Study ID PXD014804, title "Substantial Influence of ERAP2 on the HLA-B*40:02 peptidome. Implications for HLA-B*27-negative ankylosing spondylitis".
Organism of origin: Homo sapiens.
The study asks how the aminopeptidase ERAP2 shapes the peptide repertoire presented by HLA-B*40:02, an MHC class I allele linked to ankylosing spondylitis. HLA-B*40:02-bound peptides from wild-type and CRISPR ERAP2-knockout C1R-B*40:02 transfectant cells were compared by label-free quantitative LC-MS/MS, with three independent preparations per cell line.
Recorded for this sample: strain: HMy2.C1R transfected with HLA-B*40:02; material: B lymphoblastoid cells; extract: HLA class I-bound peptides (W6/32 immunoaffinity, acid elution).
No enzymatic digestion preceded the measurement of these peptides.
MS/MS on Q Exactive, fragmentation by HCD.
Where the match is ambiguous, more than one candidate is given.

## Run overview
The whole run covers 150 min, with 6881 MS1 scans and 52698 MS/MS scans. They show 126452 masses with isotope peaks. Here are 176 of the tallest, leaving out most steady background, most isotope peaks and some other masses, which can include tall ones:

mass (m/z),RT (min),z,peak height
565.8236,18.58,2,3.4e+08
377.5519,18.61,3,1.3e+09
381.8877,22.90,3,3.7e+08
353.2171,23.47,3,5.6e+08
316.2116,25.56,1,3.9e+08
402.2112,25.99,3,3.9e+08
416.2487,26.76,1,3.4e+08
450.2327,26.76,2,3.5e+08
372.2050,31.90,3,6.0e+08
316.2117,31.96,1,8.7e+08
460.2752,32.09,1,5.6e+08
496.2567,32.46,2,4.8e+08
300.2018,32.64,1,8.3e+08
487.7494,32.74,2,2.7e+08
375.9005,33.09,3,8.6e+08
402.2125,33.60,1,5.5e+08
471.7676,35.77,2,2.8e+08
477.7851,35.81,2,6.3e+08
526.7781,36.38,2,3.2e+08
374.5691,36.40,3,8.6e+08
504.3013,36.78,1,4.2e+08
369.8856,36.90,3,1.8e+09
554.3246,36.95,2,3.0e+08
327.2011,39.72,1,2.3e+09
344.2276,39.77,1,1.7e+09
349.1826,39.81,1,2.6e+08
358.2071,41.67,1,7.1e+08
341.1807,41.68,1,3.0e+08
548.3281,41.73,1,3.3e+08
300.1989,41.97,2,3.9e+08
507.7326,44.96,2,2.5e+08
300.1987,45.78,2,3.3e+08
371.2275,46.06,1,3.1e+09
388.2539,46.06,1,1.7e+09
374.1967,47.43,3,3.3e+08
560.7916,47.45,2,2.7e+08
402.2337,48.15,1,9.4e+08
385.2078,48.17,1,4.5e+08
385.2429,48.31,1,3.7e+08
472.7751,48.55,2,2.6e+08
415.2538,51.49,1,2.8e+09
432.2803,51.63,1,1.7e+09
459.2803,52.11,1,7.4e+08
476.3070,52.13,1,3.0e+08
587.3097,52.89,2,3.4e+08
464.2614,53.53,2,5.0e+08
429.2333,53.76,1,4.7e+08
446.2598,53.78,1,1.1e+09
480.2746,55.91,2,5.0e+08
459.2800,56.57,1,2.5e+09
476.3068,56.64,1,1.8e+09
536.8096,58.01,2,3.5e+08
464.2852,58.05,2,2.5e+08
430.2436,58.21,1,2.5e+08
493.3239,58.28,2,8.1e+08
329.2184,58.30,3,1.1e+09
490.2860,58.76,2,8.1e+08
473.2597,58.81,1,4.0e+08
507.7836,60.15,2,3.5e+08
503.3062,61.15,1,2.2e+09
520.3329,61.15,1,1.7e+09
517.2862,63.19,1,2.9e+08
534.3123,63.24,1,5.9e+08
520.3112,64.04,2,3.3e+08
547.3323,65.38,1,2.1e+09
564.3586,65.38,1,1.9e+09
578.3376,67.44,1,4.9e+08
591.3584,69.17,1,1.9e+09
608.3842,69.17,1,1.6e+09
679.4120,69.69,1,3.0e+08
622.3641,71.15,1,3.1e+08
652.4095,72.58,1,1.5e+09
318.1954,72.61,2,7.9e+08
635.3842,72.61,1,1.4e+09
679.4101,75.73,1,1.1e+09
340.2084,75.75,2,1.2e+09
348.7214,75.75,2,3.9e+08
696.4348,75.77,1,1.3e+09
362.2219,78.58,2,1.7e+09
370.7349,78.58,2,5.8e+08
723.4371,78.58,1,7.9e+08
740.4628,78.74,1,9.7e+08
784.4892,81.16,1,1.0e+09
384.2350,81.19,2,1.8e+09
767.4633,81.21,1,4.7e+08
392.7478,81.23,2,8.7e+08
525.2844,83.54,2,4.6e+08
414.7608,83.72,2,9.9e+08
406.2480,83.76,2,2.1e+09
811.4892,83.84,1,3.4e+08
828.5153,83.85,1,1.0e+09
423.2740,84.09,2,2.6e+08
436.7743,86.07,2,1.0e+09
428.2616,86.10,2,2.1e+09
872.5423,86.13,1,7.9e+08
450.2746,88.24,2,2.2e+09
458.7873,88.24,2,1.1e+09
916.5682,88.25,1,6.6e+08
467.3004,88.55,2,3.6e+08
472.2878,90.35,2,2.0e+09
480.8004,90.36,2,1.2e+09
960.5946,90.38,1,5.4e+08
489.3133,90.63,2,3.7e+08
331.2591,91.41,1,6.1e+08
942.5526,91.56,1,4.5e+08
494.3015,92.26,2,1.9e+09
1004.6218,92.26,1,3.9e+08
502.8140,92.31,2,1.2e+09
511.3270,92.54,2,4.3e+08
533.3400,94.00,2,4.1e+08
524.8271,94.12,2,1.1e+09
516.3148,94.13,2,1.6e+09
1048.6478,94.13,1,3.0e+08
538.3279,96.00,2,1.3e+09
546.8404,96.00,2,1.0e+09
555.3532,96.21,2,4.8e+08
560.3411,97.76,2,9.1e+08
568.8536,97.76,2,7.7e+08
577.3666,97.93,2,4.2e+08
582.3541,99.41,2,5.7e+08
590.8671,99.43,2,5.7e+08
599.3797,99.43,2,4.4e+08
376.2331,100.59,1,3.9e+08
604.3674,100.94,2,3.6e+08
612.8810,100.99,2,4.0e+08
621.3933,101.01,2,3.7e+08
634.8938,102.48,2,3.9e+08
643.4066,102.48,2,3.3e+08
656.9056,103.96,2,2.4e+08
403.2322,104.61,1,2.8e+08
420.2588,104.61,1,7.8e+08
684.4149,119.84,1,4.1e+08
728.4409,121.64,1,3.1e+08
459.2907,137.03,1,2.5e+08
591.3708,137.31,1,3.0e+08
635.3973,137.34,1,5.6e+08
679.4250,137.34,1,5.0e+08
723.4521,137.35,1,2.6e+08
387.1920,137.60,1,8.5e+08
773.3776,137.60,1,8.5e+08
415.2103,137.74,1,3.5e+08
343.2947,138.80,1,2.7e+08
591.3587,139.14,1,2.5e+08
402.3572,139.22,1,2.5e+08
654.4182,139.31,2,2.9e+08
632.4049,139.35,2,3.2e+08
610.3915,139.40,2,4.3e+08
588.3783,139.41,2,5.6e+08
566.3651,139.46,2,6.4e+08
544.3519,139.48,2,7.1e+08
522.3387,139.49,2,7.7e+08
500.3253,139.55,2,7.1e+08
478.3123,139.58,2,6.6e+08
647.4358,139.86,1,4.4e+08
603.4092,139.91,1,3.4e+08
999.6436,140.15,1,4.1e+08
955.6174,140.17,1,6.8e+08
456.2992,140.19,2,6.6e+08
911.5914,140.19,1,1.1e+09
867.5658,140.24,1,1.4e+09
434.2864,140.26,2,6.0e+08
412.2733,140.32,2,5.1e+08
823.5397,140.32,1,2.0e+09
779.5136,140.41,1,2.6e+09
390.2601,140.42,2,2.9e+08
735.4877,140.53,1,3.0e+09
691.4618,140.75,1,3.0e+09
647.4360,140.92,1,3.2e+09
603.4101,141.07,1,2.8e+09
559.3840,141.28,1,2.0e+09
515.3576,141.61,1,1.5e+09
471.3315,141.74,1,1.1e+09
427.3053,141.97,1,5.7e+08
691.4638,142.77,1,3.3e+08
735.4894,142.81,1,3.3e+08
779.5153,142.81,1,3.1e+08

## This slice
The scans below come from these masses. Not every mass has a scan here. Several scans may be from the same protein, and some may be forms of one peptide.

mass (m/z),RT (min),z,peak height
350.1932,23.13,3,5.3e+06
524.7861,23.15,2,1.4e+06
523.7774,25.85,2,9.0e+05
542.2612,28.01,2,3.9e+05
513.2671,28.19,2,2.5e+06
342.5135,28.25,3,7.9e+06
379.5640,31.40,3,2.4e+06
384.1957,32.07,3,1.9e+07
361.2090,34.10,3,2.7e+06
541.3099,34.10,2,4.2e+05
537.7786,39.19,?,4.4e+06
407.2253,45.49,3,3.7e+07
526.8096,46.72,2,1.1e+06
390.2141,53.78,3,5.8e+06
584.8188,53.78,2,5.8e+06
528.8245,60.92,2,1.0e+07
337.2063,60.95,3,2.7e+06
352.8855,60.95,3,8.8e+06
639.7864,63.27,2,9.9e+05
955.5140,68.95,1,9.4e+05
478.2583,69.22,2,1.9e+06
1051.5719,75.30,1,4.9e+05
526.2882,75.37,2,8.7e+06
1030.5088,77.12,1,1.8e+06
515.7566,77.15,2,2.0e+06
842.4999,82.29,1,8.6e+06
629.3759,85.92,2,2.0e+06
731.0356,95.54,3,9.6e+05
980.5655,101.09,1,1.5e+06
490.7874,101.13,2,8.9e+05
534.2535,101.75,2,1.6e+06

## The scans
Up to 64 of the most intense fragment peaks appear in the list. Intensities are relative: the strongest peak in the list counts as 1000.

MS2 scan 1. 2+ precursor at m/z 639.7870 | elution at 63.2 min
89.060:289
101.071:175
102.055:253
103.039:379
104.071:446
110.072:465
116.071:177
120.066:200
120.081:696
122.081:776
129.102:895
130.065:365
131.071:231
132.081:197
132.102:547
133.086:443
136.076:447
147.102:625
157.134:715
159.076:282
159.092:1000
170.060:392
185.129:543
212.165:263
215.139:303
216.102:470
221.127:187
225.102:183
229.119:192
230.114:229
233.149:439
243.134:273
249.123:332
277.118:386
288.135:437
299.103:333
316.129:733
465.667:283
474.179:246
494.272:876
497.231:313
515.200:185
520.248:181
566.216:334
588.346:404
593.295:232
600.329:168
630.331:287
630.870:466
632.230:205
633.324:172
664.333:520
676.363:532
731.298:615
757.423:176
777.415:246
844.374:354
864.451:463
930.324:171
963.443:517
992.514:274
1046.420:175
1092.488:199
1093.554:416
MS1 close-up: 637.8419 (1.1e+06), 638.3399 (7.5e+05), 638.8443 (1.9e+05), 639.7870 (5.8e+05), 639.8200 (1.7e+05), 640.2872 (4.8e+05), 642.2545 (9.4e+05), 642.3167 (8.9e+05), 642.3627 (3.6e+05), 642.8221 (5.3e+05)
Proposed peptide: WEYDESHVIT
Est. probability: 99%
Ion assignments:
| m/z | ion |
|---|---|
| 102.055 | y1-H2O |
| 110.072 | immonium H |
| 120.066 | y1 |
| 136.076 | immonium Y |
| 159.092 | immonium W |
| 215.139 | y2-H2O |
| 233.149 | y2 |
| 288.135 | a2 |
| 316.129 | b2 |
| 474.179 | b7^2+ |
| 963.443 | y8 |
| 1046.420 | b8 |
| 1092.488 | y9 |

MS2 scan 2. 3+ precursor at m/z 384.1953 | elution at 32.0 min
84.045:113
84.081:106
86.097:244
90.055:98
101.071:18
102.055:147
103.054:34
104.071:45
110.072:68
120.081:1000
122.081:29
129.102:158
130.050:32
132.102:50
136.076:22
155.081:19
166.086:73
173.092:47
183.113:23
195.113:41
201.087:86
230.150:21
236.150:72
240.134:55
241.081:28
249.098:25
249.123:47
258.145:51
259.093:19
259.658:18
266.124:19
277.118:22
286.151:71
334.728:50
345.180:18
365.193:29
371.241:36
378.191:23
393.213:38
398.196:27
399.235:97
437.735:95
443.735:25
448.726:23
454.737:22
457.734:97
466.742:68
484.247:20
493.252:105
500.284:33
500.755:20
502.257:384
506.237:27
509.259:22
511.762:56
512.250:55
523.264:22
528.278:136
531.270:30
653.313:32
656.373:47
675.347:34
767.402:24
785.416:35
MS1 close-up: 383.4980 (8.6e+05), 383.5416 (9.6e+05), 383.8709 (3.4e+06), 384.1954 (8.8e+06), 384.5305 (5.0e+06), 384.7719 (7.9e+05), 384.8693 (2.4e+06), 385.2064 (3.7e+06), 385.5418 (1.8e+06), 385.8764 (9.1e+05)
Proposed peptide: FERLEKEEA
Est. probability: 99%
Ion assignments:
| m/z | ion |
|---|---|
| 84.045 | immonium E-H2O |
| 84.081 | immonium K-NH3 |
| 86.097 | immonium L/I |
| 90.055 | y1 |
| 102.055 | immonium E |
| 120.081 | immonium F |
| 201.087 | y2-H2O |
| 230.150 | internal EK-CO |
| 240.134 | internal EK-H2O |
| 241.081 | internal EE-H2O |
| 249.123 | a2 |
| 258.145 | internal EK |
| 259.093 | internal EE |
| 277.118 | b2 |
| 286.151 | internal ER |
| 378.191 | precursor-H2O^3+ |
| 399.235 | internal ERL |
| 437.735 | y7^2+ |
| 457.734 | b7-H2O^2+ |
| 466.742 | b7^2+ |
| 493.252 | y8-H2O^2+ |
| 502.257 | y8^2+ |
| 528.278 | internal ERLE |
| 531.270 | b8^2+ |
| 675.347 | b5 |

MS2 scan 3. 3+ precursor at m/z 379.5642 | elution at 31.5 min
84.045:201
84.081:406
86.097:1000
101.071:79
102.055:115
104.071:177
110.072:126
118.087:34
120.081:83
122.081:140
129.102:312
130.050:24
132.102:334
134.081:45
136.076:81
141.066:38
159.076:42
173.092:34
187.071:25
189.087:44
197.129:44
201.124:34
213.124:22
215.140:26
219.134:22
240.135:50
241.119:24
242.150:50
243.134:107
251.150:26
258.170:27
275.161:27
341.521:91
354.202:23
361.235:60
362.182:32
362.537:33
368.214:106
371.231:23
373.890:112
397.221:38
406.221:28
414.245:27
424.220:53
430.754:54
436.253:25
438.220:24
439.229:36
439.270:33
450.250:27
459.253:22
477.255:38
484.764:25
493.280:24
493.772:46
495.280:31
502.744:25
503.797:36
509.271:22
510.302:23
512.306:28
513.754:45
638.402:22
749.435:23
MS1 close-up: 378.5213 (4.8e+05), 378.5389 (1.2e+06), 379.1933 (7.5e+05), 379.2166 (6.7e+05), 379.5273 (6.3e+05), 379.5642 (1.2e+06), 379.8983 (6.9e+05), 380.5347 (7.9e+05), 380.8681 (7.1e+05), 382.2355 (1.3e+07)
Proposed peptide: KELQKIHQL
Est. probability: 99%
Ion assignments:
| m/z | ion |
|---|---|
| 84.045 | immonium E-H2O |
| 84.081 | immonium K-NH3 |
| 86.097 | immonium L/I |
| 101.071 | immonium Q |
| 102.055 | immonium E |
| 110.072 | immonium H |
| 132.102 | y1 |
| 240.135 | b2-H2O |
| 241.119 | b2-NH3 |
| 242.150 | y2-H2O |
| 243.134 | y2-NH3 |
| 251.150 | internal IH |
| 354.202 | b3-NH3 |
| 371.231 | b3 |
| 373.890 | precursor-NH3^3+ |
| 397.221 | y3 |
| 430.754 | b7-NH3^2+ |
| 439.270 | b7^2+ |
| 493.280 | y4-NH3 |
| 510.302 | y4 |
| 638.402 | y5 |
| 749.435 | y6-NH3 |

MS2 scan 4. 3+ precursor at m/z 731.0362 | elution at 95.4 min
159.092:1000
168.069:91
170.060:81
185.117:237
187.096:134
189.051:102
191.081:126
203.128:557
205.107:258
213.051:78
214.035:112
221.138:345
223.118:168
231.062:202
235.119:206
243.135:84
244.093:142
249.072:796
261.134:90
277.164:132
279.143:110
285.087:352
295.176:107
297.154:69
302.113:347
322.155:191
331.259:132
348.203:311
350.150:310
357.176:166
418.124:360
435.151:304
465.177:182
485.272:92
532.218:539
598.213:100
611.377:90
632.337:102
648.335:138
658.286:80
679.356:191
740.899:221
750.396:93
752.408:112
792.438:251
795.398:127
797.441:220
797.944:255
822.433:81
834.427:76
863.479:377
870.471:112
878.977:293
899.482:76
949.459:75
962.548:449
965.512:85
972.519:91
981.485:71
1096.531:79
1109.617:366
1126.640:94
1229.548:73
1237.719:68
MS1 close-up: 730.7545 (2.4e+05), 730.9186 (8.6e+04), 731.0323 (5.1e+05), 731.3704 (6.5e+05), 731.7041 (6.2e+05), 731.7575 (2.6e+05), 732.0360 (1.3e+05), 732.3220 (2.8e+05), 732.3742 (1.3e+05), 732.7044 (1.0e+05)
Proposed peptide: LPHPYAIAVFKNEIYWDD
Est. probability: 99%
Ion assignments:
| m/z | ion |
|---|---|
| 159.092 | immonium W |
| 231.062 | y2-H2O |
| 235.119 | internal PH |
| 243.135 | internal EI |
| 244.093 | internal NE |
| 249.072 | y2 |
| 302.113 | internal WD |
| 322.155 | internal YW-CO |
| 348.203 | b3 |
| 350.150 | internal YW |
| 357.176 | internal NEI |
| 435.151 | y3 |
| 465.177 | internal YWD |
| 485.272 | internal KNEI |
| 598.213 | y4 |
| 679.356 | b6 |
| 740.899 | b13^2+ |
| 792.438 | b7 |
| 797.441 | b14^2+ |
| 797.944 | b14^2+ isotope |
| 863.479 | b8 |
| 870.471 | b15-NH3^2+ |
| 878.977 | b15^2+ |
| 962.548 | b9 |
| 1109.617 | b10 |
| 1229.548 | y9 |
| 1237.719 | b11 |

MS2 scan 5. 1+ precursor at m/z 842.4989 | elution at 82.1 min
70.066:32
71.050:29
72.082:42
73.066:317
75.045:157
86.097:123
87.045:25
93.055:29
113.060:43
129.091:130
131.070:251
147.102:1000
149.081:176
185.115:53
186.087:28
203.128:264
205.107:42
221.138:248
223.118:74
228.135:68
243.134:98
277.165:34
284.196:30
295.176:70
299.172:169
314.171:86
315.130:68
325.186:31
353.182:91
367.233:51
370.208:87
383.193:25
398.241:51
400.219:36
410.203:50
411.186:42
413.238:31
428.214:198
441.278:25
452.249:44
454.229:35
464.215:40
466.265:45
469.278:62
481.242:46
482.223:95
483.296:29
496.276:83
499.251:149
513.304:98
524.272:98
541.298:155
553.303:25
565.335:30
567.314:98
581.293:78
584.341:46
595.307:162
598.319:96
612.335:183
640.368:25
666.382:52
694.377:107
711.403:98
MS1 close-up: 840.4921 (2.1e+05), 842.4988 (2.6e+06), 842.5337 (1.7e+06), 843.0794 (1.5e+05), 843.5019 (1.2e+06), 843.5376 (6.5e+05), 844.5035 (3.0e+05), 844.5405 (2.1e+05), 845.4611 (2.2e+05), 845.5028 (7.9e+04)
Proposed peptide: IEANIVAL
Est. probability: 75%
Competing matches: LEAVAGAVL [10%]
Ion assignments for the first candidate:
| m/z | ion |
|---|---|
| 72.082 | immonium V |
| 86.097 | immonium L/I |
| 243.134 | b2 |
| 284.196 | y3-H2O |
| 314.171 | b3 |
| 400.219 | a4 |
| 410.203 | b4-H2O |
| 411.186 | b4-NH3 |
| 428.214 | b4 |
| 513.304 | a5 |
| 524.272 | b5-NH3 |
| 541.298 | b5 |
| 640.368 | b6 |
| 694.377 | b7-NH3 |
| 711.403 | b7 |

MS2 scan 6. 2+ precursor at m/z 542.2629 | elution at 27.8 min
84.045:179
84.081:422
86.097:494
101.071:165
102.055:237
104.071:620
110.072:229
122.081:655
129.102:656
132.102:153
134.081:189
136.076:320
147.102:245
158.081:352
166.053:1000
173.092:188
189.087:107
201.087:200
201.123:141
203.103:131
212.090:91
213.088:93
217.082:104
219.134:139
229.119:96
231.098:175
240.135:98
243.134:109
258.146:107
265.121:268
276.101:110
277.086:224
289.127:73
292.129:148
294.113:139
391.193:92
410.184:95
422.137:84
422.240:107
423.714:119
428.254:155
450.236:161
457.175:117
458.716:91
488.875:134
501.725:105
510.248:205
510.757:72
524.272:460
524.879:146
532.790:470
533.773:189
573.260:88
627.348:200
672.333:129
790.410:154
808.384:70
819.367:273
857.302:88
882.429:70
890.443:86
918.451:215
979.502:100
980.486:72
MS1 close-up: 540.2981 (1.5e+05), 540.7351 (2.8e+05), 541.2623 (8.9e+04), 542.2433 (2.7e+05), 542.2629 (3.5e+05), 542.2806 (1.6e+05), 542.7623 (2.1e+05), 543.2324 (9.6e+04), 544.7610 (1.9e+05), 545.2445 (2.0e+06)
Proposed peptide: KEAVAQYQM(+15.99)
Est. probability: 99%
Ion assignments:
| m/z | ion |
|---|---|
| 84.045 | immonium E-H2O |
| 84.081 | immonium K-NH3 |
| 101.071 | immonium Q |
| 102.055 | immonium E |
| 136.076 | immonium Y |
| 166.053 | y1 |
| 240.135 | b2-H2O |
| 258.146 | b2 |
| 276.101 | y2-H2O |
| 277.086 | y2-NH3 |
| 294.113 | y2 |
| 428.254 | b4 |
| 457.175 | y3 |
| 627.348 | b6 |
| 790.410 | b7 |

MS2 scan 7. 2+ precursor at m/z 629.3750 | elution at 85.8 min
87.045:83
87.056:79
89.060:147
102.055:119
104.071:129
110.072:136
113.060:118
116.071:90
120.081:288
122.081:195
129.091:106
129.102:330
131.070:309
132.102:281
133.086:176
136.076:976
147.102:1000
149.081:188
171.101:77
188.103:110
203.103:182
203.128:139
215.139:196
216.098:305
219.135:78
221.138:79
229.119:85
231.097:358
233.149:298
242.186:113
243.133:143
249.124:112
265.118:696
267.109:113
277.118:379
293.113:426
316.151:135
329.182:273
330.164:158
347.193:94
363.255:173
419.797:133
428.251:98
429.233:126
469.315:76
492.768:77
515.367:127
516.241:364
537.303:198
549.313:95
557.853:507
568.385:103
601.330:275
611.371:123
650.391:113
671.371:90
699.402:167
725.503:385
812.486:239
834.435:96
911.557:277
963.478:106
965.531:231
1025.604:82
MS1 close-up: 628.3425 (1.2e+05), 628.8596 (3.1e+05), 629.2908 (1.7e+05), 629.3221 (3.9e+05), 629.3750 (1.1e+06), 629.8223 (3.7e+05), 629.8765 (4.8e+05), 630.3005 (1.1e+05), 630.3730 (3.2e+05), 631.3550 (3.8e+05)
Proposed peptide: TEIKNLLVNTL
Est. probability: 99%
Ion assignments:
| m/z | ion |
|---|---|
| 87.056 | immonium N |
| 102.055 | immonium E |
| 132.102 | y1 |
| 203.103 | a2 |
| 215.139 | y2-H2O |
| 231.097 | b2 |
| 233.149 | y2 |
| 329.182 | y3-H2O |
| 330.164 | y3-NH3 |
| 347.193 | y3 |
| 428.251 | y4-H2O |
| 429.233 | y4-NH3 |
| 469.315 | internal IKNL |
| 699.402 | b6 |
| 812.486 | b7 |
| 911.557 | b8 |
| 1025.604 | b9 |
Likely interfering peptide: YESDILKNYL [z=2] - b2 293.113, y4 537.303, y5 650.391, b8 963.478, y8 965.531

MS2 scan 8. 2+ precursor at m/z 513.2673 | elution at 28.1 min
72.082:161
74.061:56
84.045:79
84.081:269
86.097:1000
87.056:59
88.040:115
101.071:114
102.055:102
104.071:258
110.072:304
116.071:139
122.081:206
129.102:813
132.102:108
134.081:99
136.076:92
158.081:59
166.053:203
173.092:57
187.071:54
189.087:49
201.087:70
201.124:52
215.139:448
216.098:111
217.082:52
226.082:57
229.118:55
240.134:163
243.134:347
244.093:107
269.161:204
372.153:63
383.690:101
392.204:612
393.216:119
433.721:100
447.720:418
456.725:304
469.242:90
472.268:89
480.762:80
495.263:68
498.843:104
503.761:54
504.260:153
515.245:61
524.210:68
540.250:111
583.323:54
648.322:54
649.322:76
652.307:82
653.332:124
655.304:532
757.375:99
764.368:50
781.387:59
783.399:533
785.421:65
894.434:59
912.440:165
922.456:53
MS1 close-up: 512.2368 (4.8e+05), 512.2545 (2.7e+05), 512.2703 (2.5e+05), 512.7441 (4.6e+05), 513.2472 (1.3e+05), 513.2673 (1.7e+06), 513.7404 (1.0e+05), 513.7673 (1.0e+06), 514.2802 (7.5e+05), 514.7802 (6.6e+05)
Proposed peptide: IEKGEAEHL
Est. probability: 99%
Ion assignments:
| m/z | ion |
|---|---|
| 84.045 | immonium E-H2O |
| 84.081 | immonium K-NH3 |
| 86.097 | immonium L/I |
| 102.055 | immonium E |
| 110.072 | immonium H |
| 132.102 | y1 |
| 173.092 | internal EA-CO |
| 187.071 | internal GE |
| 201.087 | internal EA |
| 215.139 | a2 |
| 243.134 | b2 |
| 269.161 | y2 |
| 383.690 | y7-NH3^2+ |
| 392.204 | y7^2+ |
| 447.720 | b8^2+ |
| 456.725 | y8^2+ |
| 469.242 | y4 |
| 504.260 | precursor-H2O^2+ |
| 655.304 | y6 |
| 757.375 | b7 |
| 783.399 | y7 |
| 894.434 | b8 |
| 912.440 | y8 |

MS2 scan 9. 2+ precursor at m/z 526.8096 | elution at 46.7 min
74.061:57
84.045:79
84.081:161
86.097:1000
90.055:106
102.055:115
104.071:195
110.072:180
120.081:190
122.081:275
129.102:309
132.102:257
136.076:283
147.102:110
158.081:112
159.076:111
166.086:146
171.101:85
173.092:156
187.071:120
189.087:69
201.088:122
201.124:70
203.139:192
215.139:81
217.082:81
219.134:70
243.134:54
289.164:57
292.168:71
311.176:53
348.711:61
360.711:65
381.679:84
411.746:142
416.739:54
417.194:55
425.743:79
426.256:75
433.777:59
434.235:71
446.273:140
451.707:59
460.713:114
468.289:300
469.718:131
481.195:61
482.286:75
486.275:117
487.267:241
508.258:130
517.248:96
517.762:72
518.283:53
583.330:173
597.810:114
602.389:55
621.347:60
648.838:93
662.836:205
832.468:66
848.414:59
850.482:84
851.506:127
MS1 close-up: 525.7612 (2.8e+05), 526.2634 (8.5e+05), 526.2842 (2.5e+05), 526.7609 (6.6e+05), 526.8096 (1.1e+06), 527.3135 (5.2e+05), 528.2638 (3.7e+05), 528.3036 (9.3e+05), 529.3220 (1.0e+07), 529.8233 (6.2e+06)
Proposed peptide: GEAHLKTILA
Est. probability: 90%
Ion assignments:
| m/z | ion |
|---|---|
| 74.061 | immonium T |
| 84.045 | immonium E-H2O |
| 84.081 | immonium K-NH3 |
| 86.097 | immonium L/I |
| 90.055 | y1 |
| 102.055 | immonium E |
| 110.072 | immonium H |
| 159.076 | a2 |
| 187.071 | b2 |
| 203.139 | y2 |
| 416.739 | b8-H2O^2+ |
| 425.743 | b8^2+ |
| 433.777 | y8^2+ |
| 482.286 | b9^2+ |
| 508.258 | b5 |
| 832.468 | b8-H2O |
| 850.482 | b8 |

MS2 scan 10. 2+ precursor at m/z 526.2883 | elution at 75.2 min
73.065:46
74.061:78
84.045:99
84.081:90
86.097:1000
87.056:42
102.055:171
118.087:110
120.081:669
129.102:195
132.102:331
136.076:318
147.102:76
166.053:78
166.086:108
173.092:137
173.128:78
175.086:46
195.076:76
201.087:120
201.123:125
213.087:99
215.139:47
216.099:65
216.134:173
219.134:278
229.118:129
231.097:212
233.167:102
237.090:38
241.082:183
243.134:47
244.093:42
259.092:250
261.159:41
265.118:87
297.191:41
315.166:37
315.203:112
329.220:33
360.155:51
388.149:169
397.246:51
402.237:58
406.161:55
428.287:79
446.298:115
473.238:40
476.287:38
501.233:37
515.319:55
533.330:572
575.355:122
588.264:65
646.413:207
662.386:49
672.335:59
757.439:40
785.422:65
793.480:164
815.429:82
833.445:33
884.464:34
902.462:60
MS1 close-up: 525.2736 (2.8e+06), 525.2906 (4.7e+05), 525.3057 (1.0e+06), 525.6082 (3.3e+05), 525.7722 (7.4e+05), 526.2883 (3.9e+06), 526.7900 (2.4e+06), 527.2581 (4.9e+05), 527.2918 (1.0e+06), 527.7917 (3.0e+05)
Proposed peptide: EEFLSKVSI
Est. probability: 99%
Ion assignments:
| m/z | ion |
|---|---|
| 84.045 | immonium E-H2O |
| 84.081 | immonium K-NH3 |
| 86.097 | immonium L/I |
| 102.055 | a1 |
| 120.081 | immonium F |
| 132.102 | y1 |
| 201.123 | y2-H2O |
| 215.139 | y4-NH3^2+ |
| 216.134 | internal SK |
| 219.134 | y2 |
| 231.097 | a2 |
| 241.082 | b2-H2O |
| 259.092 | b2 |
| 261.159 | internal FL |
| 297.191 | internal SKV-H2O |
| 315.203 | internal SKV |
| 329.220 | internal LSK |
| 388.149 | b3-H2O |
| 397.246 | y7^2+ |
| 402.237 | internal SKVS |
| 406.161 | b3 |
| 428.287 | y4-H2O |
| 446.298 | y4 |
| 476.287 | internal FLSK |
| 501.233 | b4-H2O |
| 515.319 | y5-H2O |
| 533.330 | y5 |
| 588.264 | b5-H2O |
| 646.413 | y6 |
| 793.480 | y7 |
| 815.429 | b7-H2O |
| 833.445 | b7 |
| 902.462 | b8-H2O |

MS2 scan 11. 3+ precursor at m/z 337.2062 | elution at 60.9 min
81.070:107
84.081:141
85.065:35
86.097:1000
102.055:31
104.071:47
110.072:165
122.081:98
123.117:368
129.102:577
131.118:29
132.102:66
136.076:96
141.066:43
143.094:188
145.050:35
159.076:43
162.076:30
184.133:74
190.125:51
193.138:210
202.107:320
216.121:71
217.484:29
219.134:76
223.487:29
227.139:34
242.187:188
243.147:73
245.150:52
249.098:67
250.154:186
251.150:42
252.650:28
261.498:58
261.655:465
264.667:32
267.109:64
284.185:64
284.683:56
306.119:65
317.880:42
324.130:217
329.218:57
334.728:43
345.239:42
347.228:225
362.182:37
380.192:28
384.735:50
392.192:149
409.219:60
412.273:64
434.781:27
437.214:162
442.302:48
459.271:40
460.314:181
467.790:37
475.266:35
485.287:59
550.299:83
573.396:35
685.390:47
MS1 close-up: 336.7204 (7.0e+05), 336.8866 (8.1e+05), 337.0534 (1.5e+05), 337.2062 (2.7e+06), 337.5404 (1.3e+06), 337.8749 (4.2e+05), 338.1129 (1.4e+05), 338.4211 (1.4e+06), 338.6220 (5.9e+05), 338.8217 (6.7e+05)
Proposed peptide: GEHLLLKSL
Est. probability: 99%
Ion assignments:
| m/z | ion |
|---|---|
| 84.081 | immonium K-NH3 |
| 86.097 | immonium L/I |
| 102.055 | immonium E |
| 110.072 | immonium H |
| 132.102 | y1 |
| 159.076 | a2 |
| 219.134 | y2 |
| 306.119 | b3-H2O |
| 324.130 | b3 |
| 329.218 | y3-H2O |
| 347.228 | y3 |
| 362.182 | internal EHL-H2O |
| 380.192 | internal EHL |
| 409.219 | a4 |
| 412.273 | y7^2+ |
| 437.214 | b4 |
| 442.302 | y4-H2O |
| 460.314 | y4 |
| 467.790 | y8-H2O^2+ |
| 550.299 | b5 |
| 573.396 | y5 |

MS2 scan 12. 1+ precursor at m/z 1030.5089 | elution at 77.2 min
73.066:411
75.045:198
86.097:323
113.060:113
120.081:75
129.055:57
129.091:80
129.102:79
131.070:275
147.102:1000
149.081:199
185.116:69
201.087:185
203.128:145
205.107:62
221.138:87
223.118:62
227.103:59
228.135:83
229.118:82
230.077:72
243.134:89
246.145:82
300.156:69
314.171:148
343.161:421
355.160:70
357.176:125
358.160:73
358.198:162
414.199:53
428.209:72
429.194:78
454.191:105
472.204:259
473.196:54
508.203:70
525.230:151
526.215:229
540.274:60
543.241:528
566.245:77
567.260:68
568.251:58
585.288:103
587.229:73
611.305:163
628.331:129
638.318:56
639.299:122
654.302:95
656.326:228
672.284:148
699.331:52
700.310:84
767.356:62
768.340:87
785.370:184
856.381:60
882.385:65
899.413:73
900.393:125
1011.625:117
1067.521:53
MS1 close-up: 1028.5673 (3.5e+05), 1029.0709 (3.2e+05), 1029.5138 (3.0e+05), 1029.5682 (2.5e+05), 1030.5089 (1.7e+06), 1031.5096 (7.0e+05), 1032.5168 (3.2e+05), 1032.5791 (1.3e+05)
Proposed peptide: AEINDLENL
Est. probability: 98%
Ion assignments:
| m/z | ion |
|---|---|
| 86.097 | immonium L/I |
| 201.087 | b2 |
| 228.135 | y2-H2O |
| 246.145 | y2 |
| 314.171 | b3 |
| 343.161 | internal IND |
| 357.176 | y3-H2O |
| 358.160 | internal DLE |
| 472.204 | internal EIND |
| 525.230 | b5-H2O |
| 526.215 | b5-NH3 |
| 543.241 | b5 |
| 585.288 | y5-H2O |
| 628.331 | a6 |
| 638.318 | b6-H2O |
| 639.299 | b6-NH3 |
| 656.326 | b6 |
| 699.331 | y6-H2O |
| 700.310 | y6-NH3 |
| 767.356 | b7-H2O |
| 768.340 | b7-NH3 |
| 785.370 | b7 |
| 882.385 | b8-NH3 |
| 899.413 | b8 |

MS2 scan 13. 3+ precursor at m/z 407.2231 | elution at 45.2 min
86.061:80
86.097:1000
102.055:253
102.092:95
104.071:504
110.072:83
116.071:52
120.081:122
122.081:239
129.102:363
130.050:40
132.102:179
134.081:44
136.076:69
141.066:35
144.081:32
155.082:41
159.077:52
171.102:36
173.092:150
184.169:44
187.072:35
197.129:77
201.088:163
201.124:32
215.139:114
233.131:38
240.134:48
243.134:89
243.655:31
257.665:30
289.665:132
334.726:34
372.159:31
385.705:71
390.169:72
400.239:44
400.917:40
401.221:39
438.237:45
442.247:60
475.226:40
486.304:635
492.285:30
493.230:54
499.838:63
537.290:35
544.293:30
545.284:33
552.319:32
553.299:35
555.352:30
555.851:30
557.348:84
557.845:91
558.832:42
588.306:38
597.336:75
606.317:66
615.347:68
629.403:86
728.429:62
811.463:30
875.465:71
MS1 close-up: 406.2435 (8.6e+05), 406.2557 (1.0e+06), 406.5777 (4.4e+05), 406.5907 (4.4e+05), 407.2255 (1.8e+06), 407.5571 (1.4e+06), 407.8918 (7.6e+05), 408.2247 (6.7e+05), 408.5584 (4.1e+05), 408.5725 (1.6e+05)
Proposed peptide: no confident match

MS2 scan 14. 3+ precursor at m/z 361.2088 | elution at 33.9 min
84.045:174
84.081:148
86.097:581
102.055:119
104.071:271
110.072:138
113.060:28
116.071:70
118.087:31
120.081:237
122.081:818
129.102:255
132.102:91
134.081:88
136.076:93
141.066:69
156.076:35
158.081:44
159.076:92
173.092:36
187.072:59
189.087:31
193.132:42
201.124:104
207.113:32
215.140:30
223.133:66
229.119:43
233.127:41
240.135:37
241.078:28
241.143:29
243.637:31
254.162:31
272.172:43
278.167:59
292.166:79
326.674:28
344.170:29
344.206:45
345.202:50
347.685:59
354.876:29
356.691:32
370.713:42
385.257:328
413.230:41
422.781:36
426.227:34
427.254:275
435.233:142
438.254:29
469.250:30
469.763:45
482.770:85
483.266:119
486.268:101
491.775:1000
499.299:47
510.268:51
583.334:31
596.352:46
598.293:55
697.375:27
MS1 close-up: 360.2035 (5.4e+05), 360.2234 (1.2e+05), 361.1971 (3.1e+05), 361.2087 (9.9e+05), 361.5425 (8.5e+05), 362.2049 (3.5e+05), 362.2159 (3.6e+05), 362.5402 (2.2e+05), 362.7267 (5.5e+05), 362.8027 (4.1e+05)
Proposed peptide: VERTPNPRL
Est. probability: 99%
Ion assignments:
| m/z | ion |
|---|---|
| 84.045 | immonium E-H2O |
| 86.097 | immonium L/I |
| 102.055 | immonium E |
| 132.102 | y1 |
| 193.132 | y3^2+ |
| 201.124 | a2 |
| 229.119 | b2 |
| 243.637 | b4^2+ |
| 254.162 | internal PR |
| 292.166 | b5^2+ |
| 385.257 | y3 |
| 427.254 | y7^2+ |
| 469.250 | internal RTPN |
| 482.770 | y8-H2O^2+ |
| 483.266 | y8-NH3^2+ |
| 486.268 | b4 |
| 491.775 | y8^2+ |
| 499.299 | y4 |
| 596.352 | y5 |

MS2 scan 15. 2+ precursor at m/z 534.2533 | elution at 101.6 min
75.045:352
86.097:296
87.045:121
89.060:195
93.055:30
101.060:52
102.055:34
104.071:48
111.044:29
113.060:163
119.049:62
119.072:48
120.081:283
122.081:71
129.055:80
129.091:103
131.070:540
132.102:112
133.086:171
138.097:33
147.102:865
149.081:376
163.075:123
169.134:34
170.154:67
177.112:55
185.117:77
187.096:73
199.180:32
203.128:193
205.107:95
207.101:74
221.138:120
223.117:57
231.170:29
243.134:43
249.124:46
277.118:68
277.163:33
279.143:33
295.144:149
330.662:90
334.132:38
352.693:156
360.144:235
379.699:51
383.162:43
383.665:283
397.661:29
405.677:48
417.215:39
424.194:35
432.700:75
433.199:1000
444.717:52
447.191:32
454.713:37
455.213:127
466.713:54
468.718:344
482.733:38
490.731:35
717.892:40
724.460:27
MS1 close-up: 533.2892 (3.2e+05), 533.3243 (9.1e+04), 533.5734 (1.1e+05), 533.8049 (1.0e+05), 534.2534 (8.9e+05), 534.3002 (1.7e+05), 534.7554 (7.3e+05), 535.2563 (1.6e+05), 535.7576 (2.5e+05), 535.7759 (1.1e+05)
Proposed peptide: no reliable match

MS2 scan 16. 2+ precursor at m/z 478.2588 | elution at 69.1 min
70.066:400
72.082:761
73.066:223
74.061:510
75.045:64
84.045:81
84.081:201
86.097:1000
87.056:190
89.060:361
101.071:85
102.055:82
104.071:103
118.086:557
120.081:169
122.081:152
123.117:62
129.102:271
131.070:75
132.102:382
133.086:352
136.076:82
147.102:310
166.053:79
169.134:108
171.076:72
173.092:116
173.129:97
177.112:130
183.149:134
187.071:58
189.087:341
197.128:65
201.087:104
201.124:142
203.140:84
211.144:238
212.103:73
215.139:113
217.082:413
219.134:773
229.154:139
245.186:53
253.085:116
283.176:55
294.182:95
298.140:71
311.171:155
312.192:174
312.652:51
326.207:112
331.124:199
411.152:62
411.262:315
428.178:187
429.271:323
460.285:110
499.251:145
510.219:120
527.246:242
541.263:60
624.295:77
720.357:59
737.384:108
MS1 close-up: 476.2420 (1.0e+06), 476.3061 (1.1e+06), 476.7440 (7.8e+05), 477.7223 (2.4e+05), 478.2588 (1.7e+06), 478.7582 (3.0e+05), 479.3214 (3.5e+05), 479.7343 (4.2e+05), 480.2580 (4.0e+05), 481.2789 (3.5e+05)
Proposed peptide: SENPVPLTV
Est. probability: 99%
Ion assignments:
| m/z | ion |
|---|---|
| 70.066 | immonium P |
| 72.082 | immonium V |
| 74.061 | immonium T |
| 84.045 | immonium E-H2O |
| 86.097 | immonium L/I |
| 87.056 | immonium N |
| 102.055 | immonium E |
| 118.086 | y1 |
| 169.134 | internal PV-CO |
| 183.149 | internal PL-CO |
| 189.087 | a2 |
| 197.128 | internal PV |
| 201.124 | y2-H2O |
| 211.144 | internal PL |
| 212.103 | internal NP |
| 215.139 | internal LT |
| 217.082 | b2 |
| 219.134 | y2 |
| 294.182 | internal PVP |
| 311.171 | internal NPV |
| 312.192 | internal PLT |
| 331.124 | b3 |
| 411.152 | b4-NH3 |
| 411.262 | y4-H2O |
| 428.178 | b4 |
| 429.271 | y4 |
| 499.251 | a5 |
| 510.219 | b5-NH3 |
| 527.246 | b5 |
| 624.295 | b6 |
| 720.357 | b7-NH3 |
| 737.384 | b7 |

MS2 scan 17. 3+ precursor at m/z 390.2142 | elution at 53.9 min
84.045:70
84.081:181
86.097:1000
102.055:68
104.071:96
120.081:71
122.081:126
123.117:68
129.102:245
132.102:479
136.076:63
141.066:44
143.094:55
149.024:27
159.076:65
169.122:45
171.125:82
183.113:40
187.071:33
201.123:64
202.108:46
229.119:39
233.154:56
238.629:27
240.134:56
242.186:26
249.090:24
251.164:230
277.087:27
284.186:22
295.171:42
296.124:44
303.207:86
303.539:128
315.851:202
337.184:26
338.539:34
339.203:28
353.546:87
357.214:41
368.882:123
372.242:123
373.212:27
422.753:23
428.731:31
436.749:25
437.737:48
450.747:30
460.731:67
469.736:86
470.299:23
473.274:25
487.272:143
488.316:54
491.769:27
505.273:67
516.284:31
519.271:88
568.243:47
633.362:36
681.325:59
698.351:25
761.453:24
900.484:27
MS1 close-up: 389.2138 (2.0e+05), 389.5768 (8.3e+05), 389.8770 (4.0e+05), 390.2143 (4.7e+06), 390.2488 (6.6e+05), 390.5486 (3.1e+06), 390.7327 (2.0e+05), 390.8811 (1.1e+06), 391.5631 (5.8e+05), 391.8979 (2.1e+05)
Proposed peptide: M(+15.99)EKYLKEVL
Est. probability: 99%
Ion assignments:
| m/z | ion |
|---|---|
| 84.045 | immonium E-H2O |
| 84.081 | immonium K-NH3 |
| 86.097 | immonium L/I |
| 102.055 | immonium E |
| 132.102 | y1 |
| 136.076 | immonium Y |
| 249.090 | a2 |
| 277.087 | b2 |
| 339.203 | internal KEV-H2O |
| 357.214 | internal KEV |
| 368.882 | precursor-CH4SO^3+ |
| 460.731 | b7-H2O^2+ |
| 469.736 | b7^2+ |
| 470.299 | y4-H2O |
| 519.271 | b8^2+ |
| 568.243 | b4 |
| 681.325 | b5 |

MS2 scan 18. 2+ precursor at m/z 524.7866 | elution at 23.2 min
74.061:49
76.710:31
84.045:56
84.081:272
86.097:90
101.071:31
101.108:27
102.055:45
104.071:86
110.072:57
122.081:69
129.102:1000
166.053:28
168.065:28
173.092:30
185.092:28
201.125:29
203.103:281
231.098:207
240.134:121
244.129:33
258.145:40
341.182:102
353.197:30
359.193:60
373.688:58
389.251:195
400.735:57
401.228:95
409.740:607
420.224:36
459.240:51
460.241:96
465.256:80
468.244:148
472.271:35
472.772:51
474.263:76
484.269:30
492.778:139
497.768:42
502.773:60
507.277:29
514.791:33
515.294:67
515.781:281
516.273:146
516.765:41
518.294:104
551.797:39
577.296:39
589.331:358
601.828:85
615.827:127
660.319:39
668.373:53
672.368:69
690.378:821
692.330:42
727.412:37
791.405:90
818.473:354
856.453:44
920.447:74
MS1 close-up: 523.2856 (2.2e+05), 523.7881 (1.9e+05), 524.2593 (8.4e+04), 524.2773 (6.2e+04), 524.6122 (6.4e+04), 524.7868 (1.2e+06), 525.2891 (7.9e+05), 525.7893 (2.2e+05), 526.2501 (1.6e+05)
Proposed peptide: TEKTAETRL
Est. probability: 99%
Ion assignments:
| m/z | ion |
|---|---|
| 74.061 | a1 |
| 84.045 | immonium E-H2O |
| 84.081 | immonium K-NH3 |
| 86.097 | immonium L/I |
| 101.108 | immonium K |
| 102.055 | immonium E |
| 173.092 | internal TA |
| 203.103 | a2 |
| 231.098 | b2 |
| 240.134 | internal EK-H2O |
| 258.145 | internal EK |
| 341.182 | b3-H2O |
| 359.193 | b3 |
| 389.251 | y3 |
| 400.735 | y7-H2O^2+ |
| 401.228 | y7-NH3^2+ |
| 409.740 | y7^2+ |
| 459.240 | b8^2+ |
| 460.241 | b4 |
| 465.256 | y8-H2O^2+ |
| 474.263 | y8^2+ |
| 515.781 | precursor-H2O^2+ |
| 516.273 | precursor-NH3^2+ |
| 518.294 | y4 |
| 589.331 | y5 |
| 660.319 | b6 |
| 672.368 | y6-H2O |
| 690.378 | y6 |
| 818.473 | y7 |

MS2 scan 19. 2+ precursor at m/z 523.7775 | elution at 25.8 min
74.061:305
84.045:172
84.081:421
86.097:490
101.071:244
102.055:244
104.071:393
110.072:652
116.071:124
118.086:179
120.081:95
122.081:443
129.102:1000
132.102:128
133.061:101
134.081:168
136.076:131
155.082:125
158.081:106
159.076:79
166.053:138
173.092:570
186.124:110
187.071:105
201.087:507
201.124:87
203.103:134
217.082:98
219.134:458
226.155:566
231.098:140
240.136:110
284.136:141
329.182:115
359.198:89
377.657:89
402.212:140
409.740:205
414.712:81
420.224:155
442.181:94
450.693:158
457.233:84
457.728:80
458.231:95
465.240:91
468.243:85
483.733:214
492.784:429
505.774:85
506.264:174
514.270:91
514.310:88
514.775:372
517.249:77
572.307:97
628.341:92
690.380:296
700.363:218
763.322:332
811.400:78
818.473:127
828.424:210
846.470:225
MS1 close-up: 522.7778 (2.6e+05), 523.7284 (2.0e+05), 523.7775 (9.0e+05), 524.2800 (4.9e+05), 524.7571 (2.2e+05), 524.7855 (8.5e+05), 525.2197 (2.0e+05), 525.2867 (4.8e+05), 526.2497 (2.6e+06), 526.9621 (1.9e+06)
Proposed peptide: AEGKSVQQTV
Est. probability: 99%
Ion assignments:
| m/z | ion |
|---|---|
| 74.061 | immonium T |
| 84.045 | immonium E-H2O |
| 84.081 | immonium K-NH3 |
| 101.071 | immonium Q |
| 102.055 | immonium E |
| 118.086 | y1 |
| 173.092 | a2 |
| 201.087 | b2 |
| 201.124 | y2-H2O |
| 219.134 | y2 |
| 329.182 | y3-H2O |
| 414.712 | b8^2+ |
| 465.240 | b9^2+ |
| 514.775 | precursor-H2O^2+ |
| 572.307 | b6 |
| 700.363 | b7 |
| 811.400 | b8-NH3 |
| 828.424 | b8 |
| 846.470 | y8 |

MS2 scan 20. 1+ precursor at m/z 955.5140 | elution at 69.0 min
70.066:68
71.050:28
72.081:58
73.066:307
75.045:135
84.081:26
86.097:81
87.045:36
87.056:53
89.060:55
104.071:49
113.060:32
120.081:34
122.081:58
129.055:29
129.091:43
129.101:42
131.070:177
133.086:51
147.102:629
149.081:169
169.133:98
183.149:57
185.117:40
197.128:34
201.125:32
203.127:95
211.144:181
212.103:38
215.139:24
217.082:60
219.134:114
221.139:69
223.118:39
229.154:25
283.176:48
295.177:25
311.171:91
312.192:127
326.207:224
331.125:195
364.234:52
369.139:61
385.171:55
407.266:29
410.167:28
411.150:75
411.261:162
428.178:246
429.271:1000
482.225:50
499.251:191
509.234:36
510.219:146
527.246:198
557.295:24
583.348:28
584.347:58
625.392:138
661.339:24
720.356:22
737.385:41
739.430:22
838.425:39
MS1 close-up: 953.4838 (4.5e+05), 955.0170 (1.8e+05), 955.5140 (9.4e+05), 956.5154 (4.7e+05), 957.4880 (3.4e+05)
Same neutral mass as scan 16, at another charge and at about the same time. The peaks in common include that scan's b2, b3, b4, b5, b7, y2 and y4.
Proposed peptide: SENPVPLTV
Est. probability: 99%
Ion assignments:
| m/z | ion |
|---|---|
| 70.066 | immonium P |
| 72.081 | immonium V |
| 86.097 | immonium L/I |
| 87.056 | immonium N |
| 169.133 | internal PV-CO |
| 183.149 | internal PL-CO |
| 197.128 | internal PV |
| 201.125 | y2-H2O |
| 211.144 | internal PL |
| 212.103 | internal NP |
| 215.139 | internal LT |
| 217.082 | b2 |
| 219.134 | y2 |
| 311.171 | internal NPV |
| 312.192 | internal PLT |
| 331.125 | b3 |
| 407.266 | internal PVPL |
| 410.167 | b4-H2O |
| 411.150 | b4-NH3 |
| 411.261 | y4-H2O |
| 428.178 | b4 |
| 429.271 | y4 |
| 499.251 | a5 |
| 509.234 | b5-H2O |
| 510.219 | b5-NH3 |
| 527.246 | b5 |
| 625.392 | y6 |
| 720.356 | b7-NH3 |
| 737.385 | b7 |
| 739.430 | y7 |
| 838.425 | b8 |

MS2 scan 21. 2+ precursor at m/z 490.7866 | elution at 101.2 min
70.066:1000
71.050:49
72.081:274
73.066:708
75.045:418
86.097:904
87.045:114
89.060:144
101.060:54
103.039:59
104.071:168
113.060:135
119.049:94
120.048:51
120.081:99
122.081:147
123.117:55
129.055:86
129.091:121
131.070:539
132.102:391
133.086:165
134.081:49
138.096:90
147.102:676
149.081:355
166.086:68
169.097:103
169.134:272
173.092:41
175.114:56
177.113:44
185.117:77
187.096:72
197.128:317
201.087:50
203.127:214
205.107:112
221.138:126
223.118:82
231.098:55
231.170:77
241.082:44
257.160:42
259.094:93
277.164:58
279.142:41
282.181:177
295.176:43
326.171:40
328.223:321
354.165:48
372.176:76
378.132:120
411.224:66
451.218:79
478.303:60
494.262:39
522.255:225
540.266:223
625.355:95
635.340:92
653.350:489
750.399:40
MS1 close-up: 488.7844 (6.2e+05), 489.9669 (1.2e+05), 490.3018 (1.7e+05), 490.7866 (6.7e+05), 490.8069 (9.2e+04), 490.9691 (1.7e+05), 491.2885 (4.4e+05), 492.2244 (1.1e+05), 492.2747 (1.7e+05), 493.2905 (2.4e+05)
Proposed peptide: EELPALPVL
Est. probability: 99%
Ion assignments:
| m/z | ion |
|---|---|
| 70.066 | immonium P |
| 72.081 | immonium V |
| 86.097 | immonium L/I |
| 132.102 | y1 |
| 231.098 | a2 |
| 231.170 | y2 |
| 241.082 | b2-H2O |
| 259.094 | b2 |
| 282.181 | internal LPA |
| 328.223 | y3 |
| 354.165 | b3-H2O |
| 372.176 | b3 |
| 411.224 | internal ELPA |
| 451.218 | b4-H2O |
| 478.303 | internal PALPV |
| 522.255 | b5-H2O |
| 540.266 | b5 |
| 625.355 | a6 |
| 635.340 | b6-H2O |
| 653.350 | b6 |
| 750.399 | b7 |

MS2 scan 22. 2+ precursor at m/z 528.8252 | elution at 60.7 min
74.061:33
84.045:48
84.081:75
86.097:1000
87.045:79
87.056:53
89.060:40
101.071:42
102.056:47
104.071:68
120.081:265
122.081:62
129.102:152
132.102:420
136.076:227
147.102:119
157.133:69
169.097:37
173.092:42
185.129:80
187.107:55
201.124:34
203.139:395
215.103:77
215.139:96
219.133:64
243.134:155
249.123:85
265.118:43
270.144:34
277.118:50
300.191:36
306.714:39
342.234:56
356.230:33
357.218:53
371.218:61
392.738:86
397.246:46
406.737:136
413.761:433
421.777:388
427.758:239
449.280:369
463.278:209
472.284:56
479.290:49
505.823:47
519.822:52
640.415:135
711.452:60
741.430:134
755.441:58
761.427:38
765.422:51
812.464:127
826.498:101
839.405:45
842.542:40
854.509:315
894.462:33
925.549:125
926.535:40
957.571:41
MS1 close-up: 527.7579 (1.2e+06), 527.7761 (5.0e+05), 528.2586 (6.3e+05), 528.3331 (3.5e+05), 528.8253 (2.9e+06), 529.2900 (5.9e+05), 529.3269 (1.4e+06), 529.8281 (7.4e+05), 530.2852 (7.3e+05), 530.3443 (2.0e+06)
Proposed peptide: VDKRELIAL
Est. probability: 98%
Ion assignments:
| m/z | ion |
|---|---|
| 84.045 | immonium E-H2O |
| 84.081 | immonium K-NH3 |
| 86.097 | immonium L/I |
| 102.056 | immonium E |
| 132.102 | y1 |
| 185.129 | y2-H2O |
| 187.107 | a2 |
| 203.139 | y2 |
| 215.103 | b2 |
| 215.139 | internal EL-CO |
| 243.134 | internal EL |
| 371.218 | b6^2+ |
| 421.777 | y7^2+ |
| 427.758 | b7^2+ |
| 463.278 | b8^2+ |
| 479.290 | y8^2+ |
| 519.822 | precursor-H2O^2+ |
| 741.430 | b6 |
| 842.542 | y7 |
| 854.509 | b7 |
| 925.549 | b8 |
| 957.571 | y8 |

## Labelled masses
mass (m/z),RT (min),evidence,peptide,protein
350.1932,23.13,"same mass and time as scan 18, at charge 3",TEKTAETRL,KIF14
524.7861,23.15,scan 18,TEKTAETRL,KIF14
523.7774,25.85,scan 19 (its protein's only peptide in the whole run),AEGKSVQQTV,MED20 (rests on one peptide)
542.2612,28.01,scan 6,KEAVAQYQM(+15.99),SKIC3
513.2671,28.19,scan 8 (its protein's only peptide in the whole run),IEKGEAEHL,TEX10 (rests on one peptide)
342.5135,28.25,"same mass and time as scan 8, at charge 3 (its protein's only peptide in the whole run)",IEKGEAEHL,TEX10 (rests on one peptide)
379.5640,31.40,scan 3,KELQKIHQL,AKAP9
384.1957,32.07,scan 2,FERLEKEEA,PRKAR1A
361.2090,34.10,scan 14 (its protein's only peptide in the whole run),VERTPNPRL,MCRIP2 (rests on one peptide)
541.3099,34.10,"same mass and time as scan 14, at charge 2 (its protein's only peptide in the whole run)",VERTPNPRL,MCRIP2 (rests on one peptide)
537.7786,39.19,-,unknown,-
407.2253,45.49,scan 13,unknown,-
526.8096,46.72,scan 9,GEAHLKTILA,DERA
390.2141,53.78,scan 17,M(+15.99)EKYLKEVL,CHKA
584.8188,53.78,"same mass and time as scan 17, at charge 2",M(+15.99)EKYLKEVL,CHKA
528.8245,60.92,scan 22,VDKRELIAL,ASCC3
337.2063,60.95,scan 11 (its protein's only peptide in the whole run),GEHLLLKSL,SLC25A46 (rests on one peptide)
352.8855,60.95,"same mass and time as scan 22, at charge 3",VDKRELIAL,ASCC3
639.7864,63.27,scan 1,WEYDESHVIT,STYXL1
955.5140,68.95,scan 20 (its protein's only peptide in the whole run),SENPVPLTV,LRRC47 (rests on one peptide)
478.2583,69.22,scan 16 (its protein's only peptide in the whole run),SENPVPLTV,LRRC47 (rests on one peptide)
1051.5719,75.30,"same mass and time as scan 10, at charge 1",EEFLSKVSI,PRKAR1A (or a close relative)
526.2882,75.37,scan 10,EEFLSKVSI,PRKAR1A (or a close relative)
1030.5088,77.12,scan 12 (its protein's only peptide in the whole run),AEINDLENL,MAP2K7 (rests on one peptide)
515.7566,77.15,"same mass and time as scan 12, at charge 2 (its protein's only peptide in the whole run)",AEINDLENL,MAP2K7 (rests on one peptide)
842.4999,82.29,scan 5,IEANIVAL (uncertain),-
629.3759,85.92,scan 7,TEIKNLLVNTL,SORL1
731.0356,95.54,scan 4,LPHPYAIAVFKNEIYWDD,SORL1
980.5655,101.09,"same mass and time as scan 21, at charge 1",EELPALPVL,MAPKBP1
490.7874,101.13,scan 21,EELPALPVL,MAPKBP1
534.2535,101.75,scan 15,unknown,-

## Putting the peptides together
- Scans 2 and 10: 2 peptides of cAMP-dependent protein kinase type I-alpha regulatory subunit (PRKAR1A, P10644). These scans cover residues 54-62 and 247-255 of its 381 residues. 1 of the peptides could also come from a close relative.
- Scans 4 and 7: 2 peptides of Sortilin-related receptor (SORL1, Q92673). These scans cover residues 960-977 and 1708-1718 of its 2214 residues.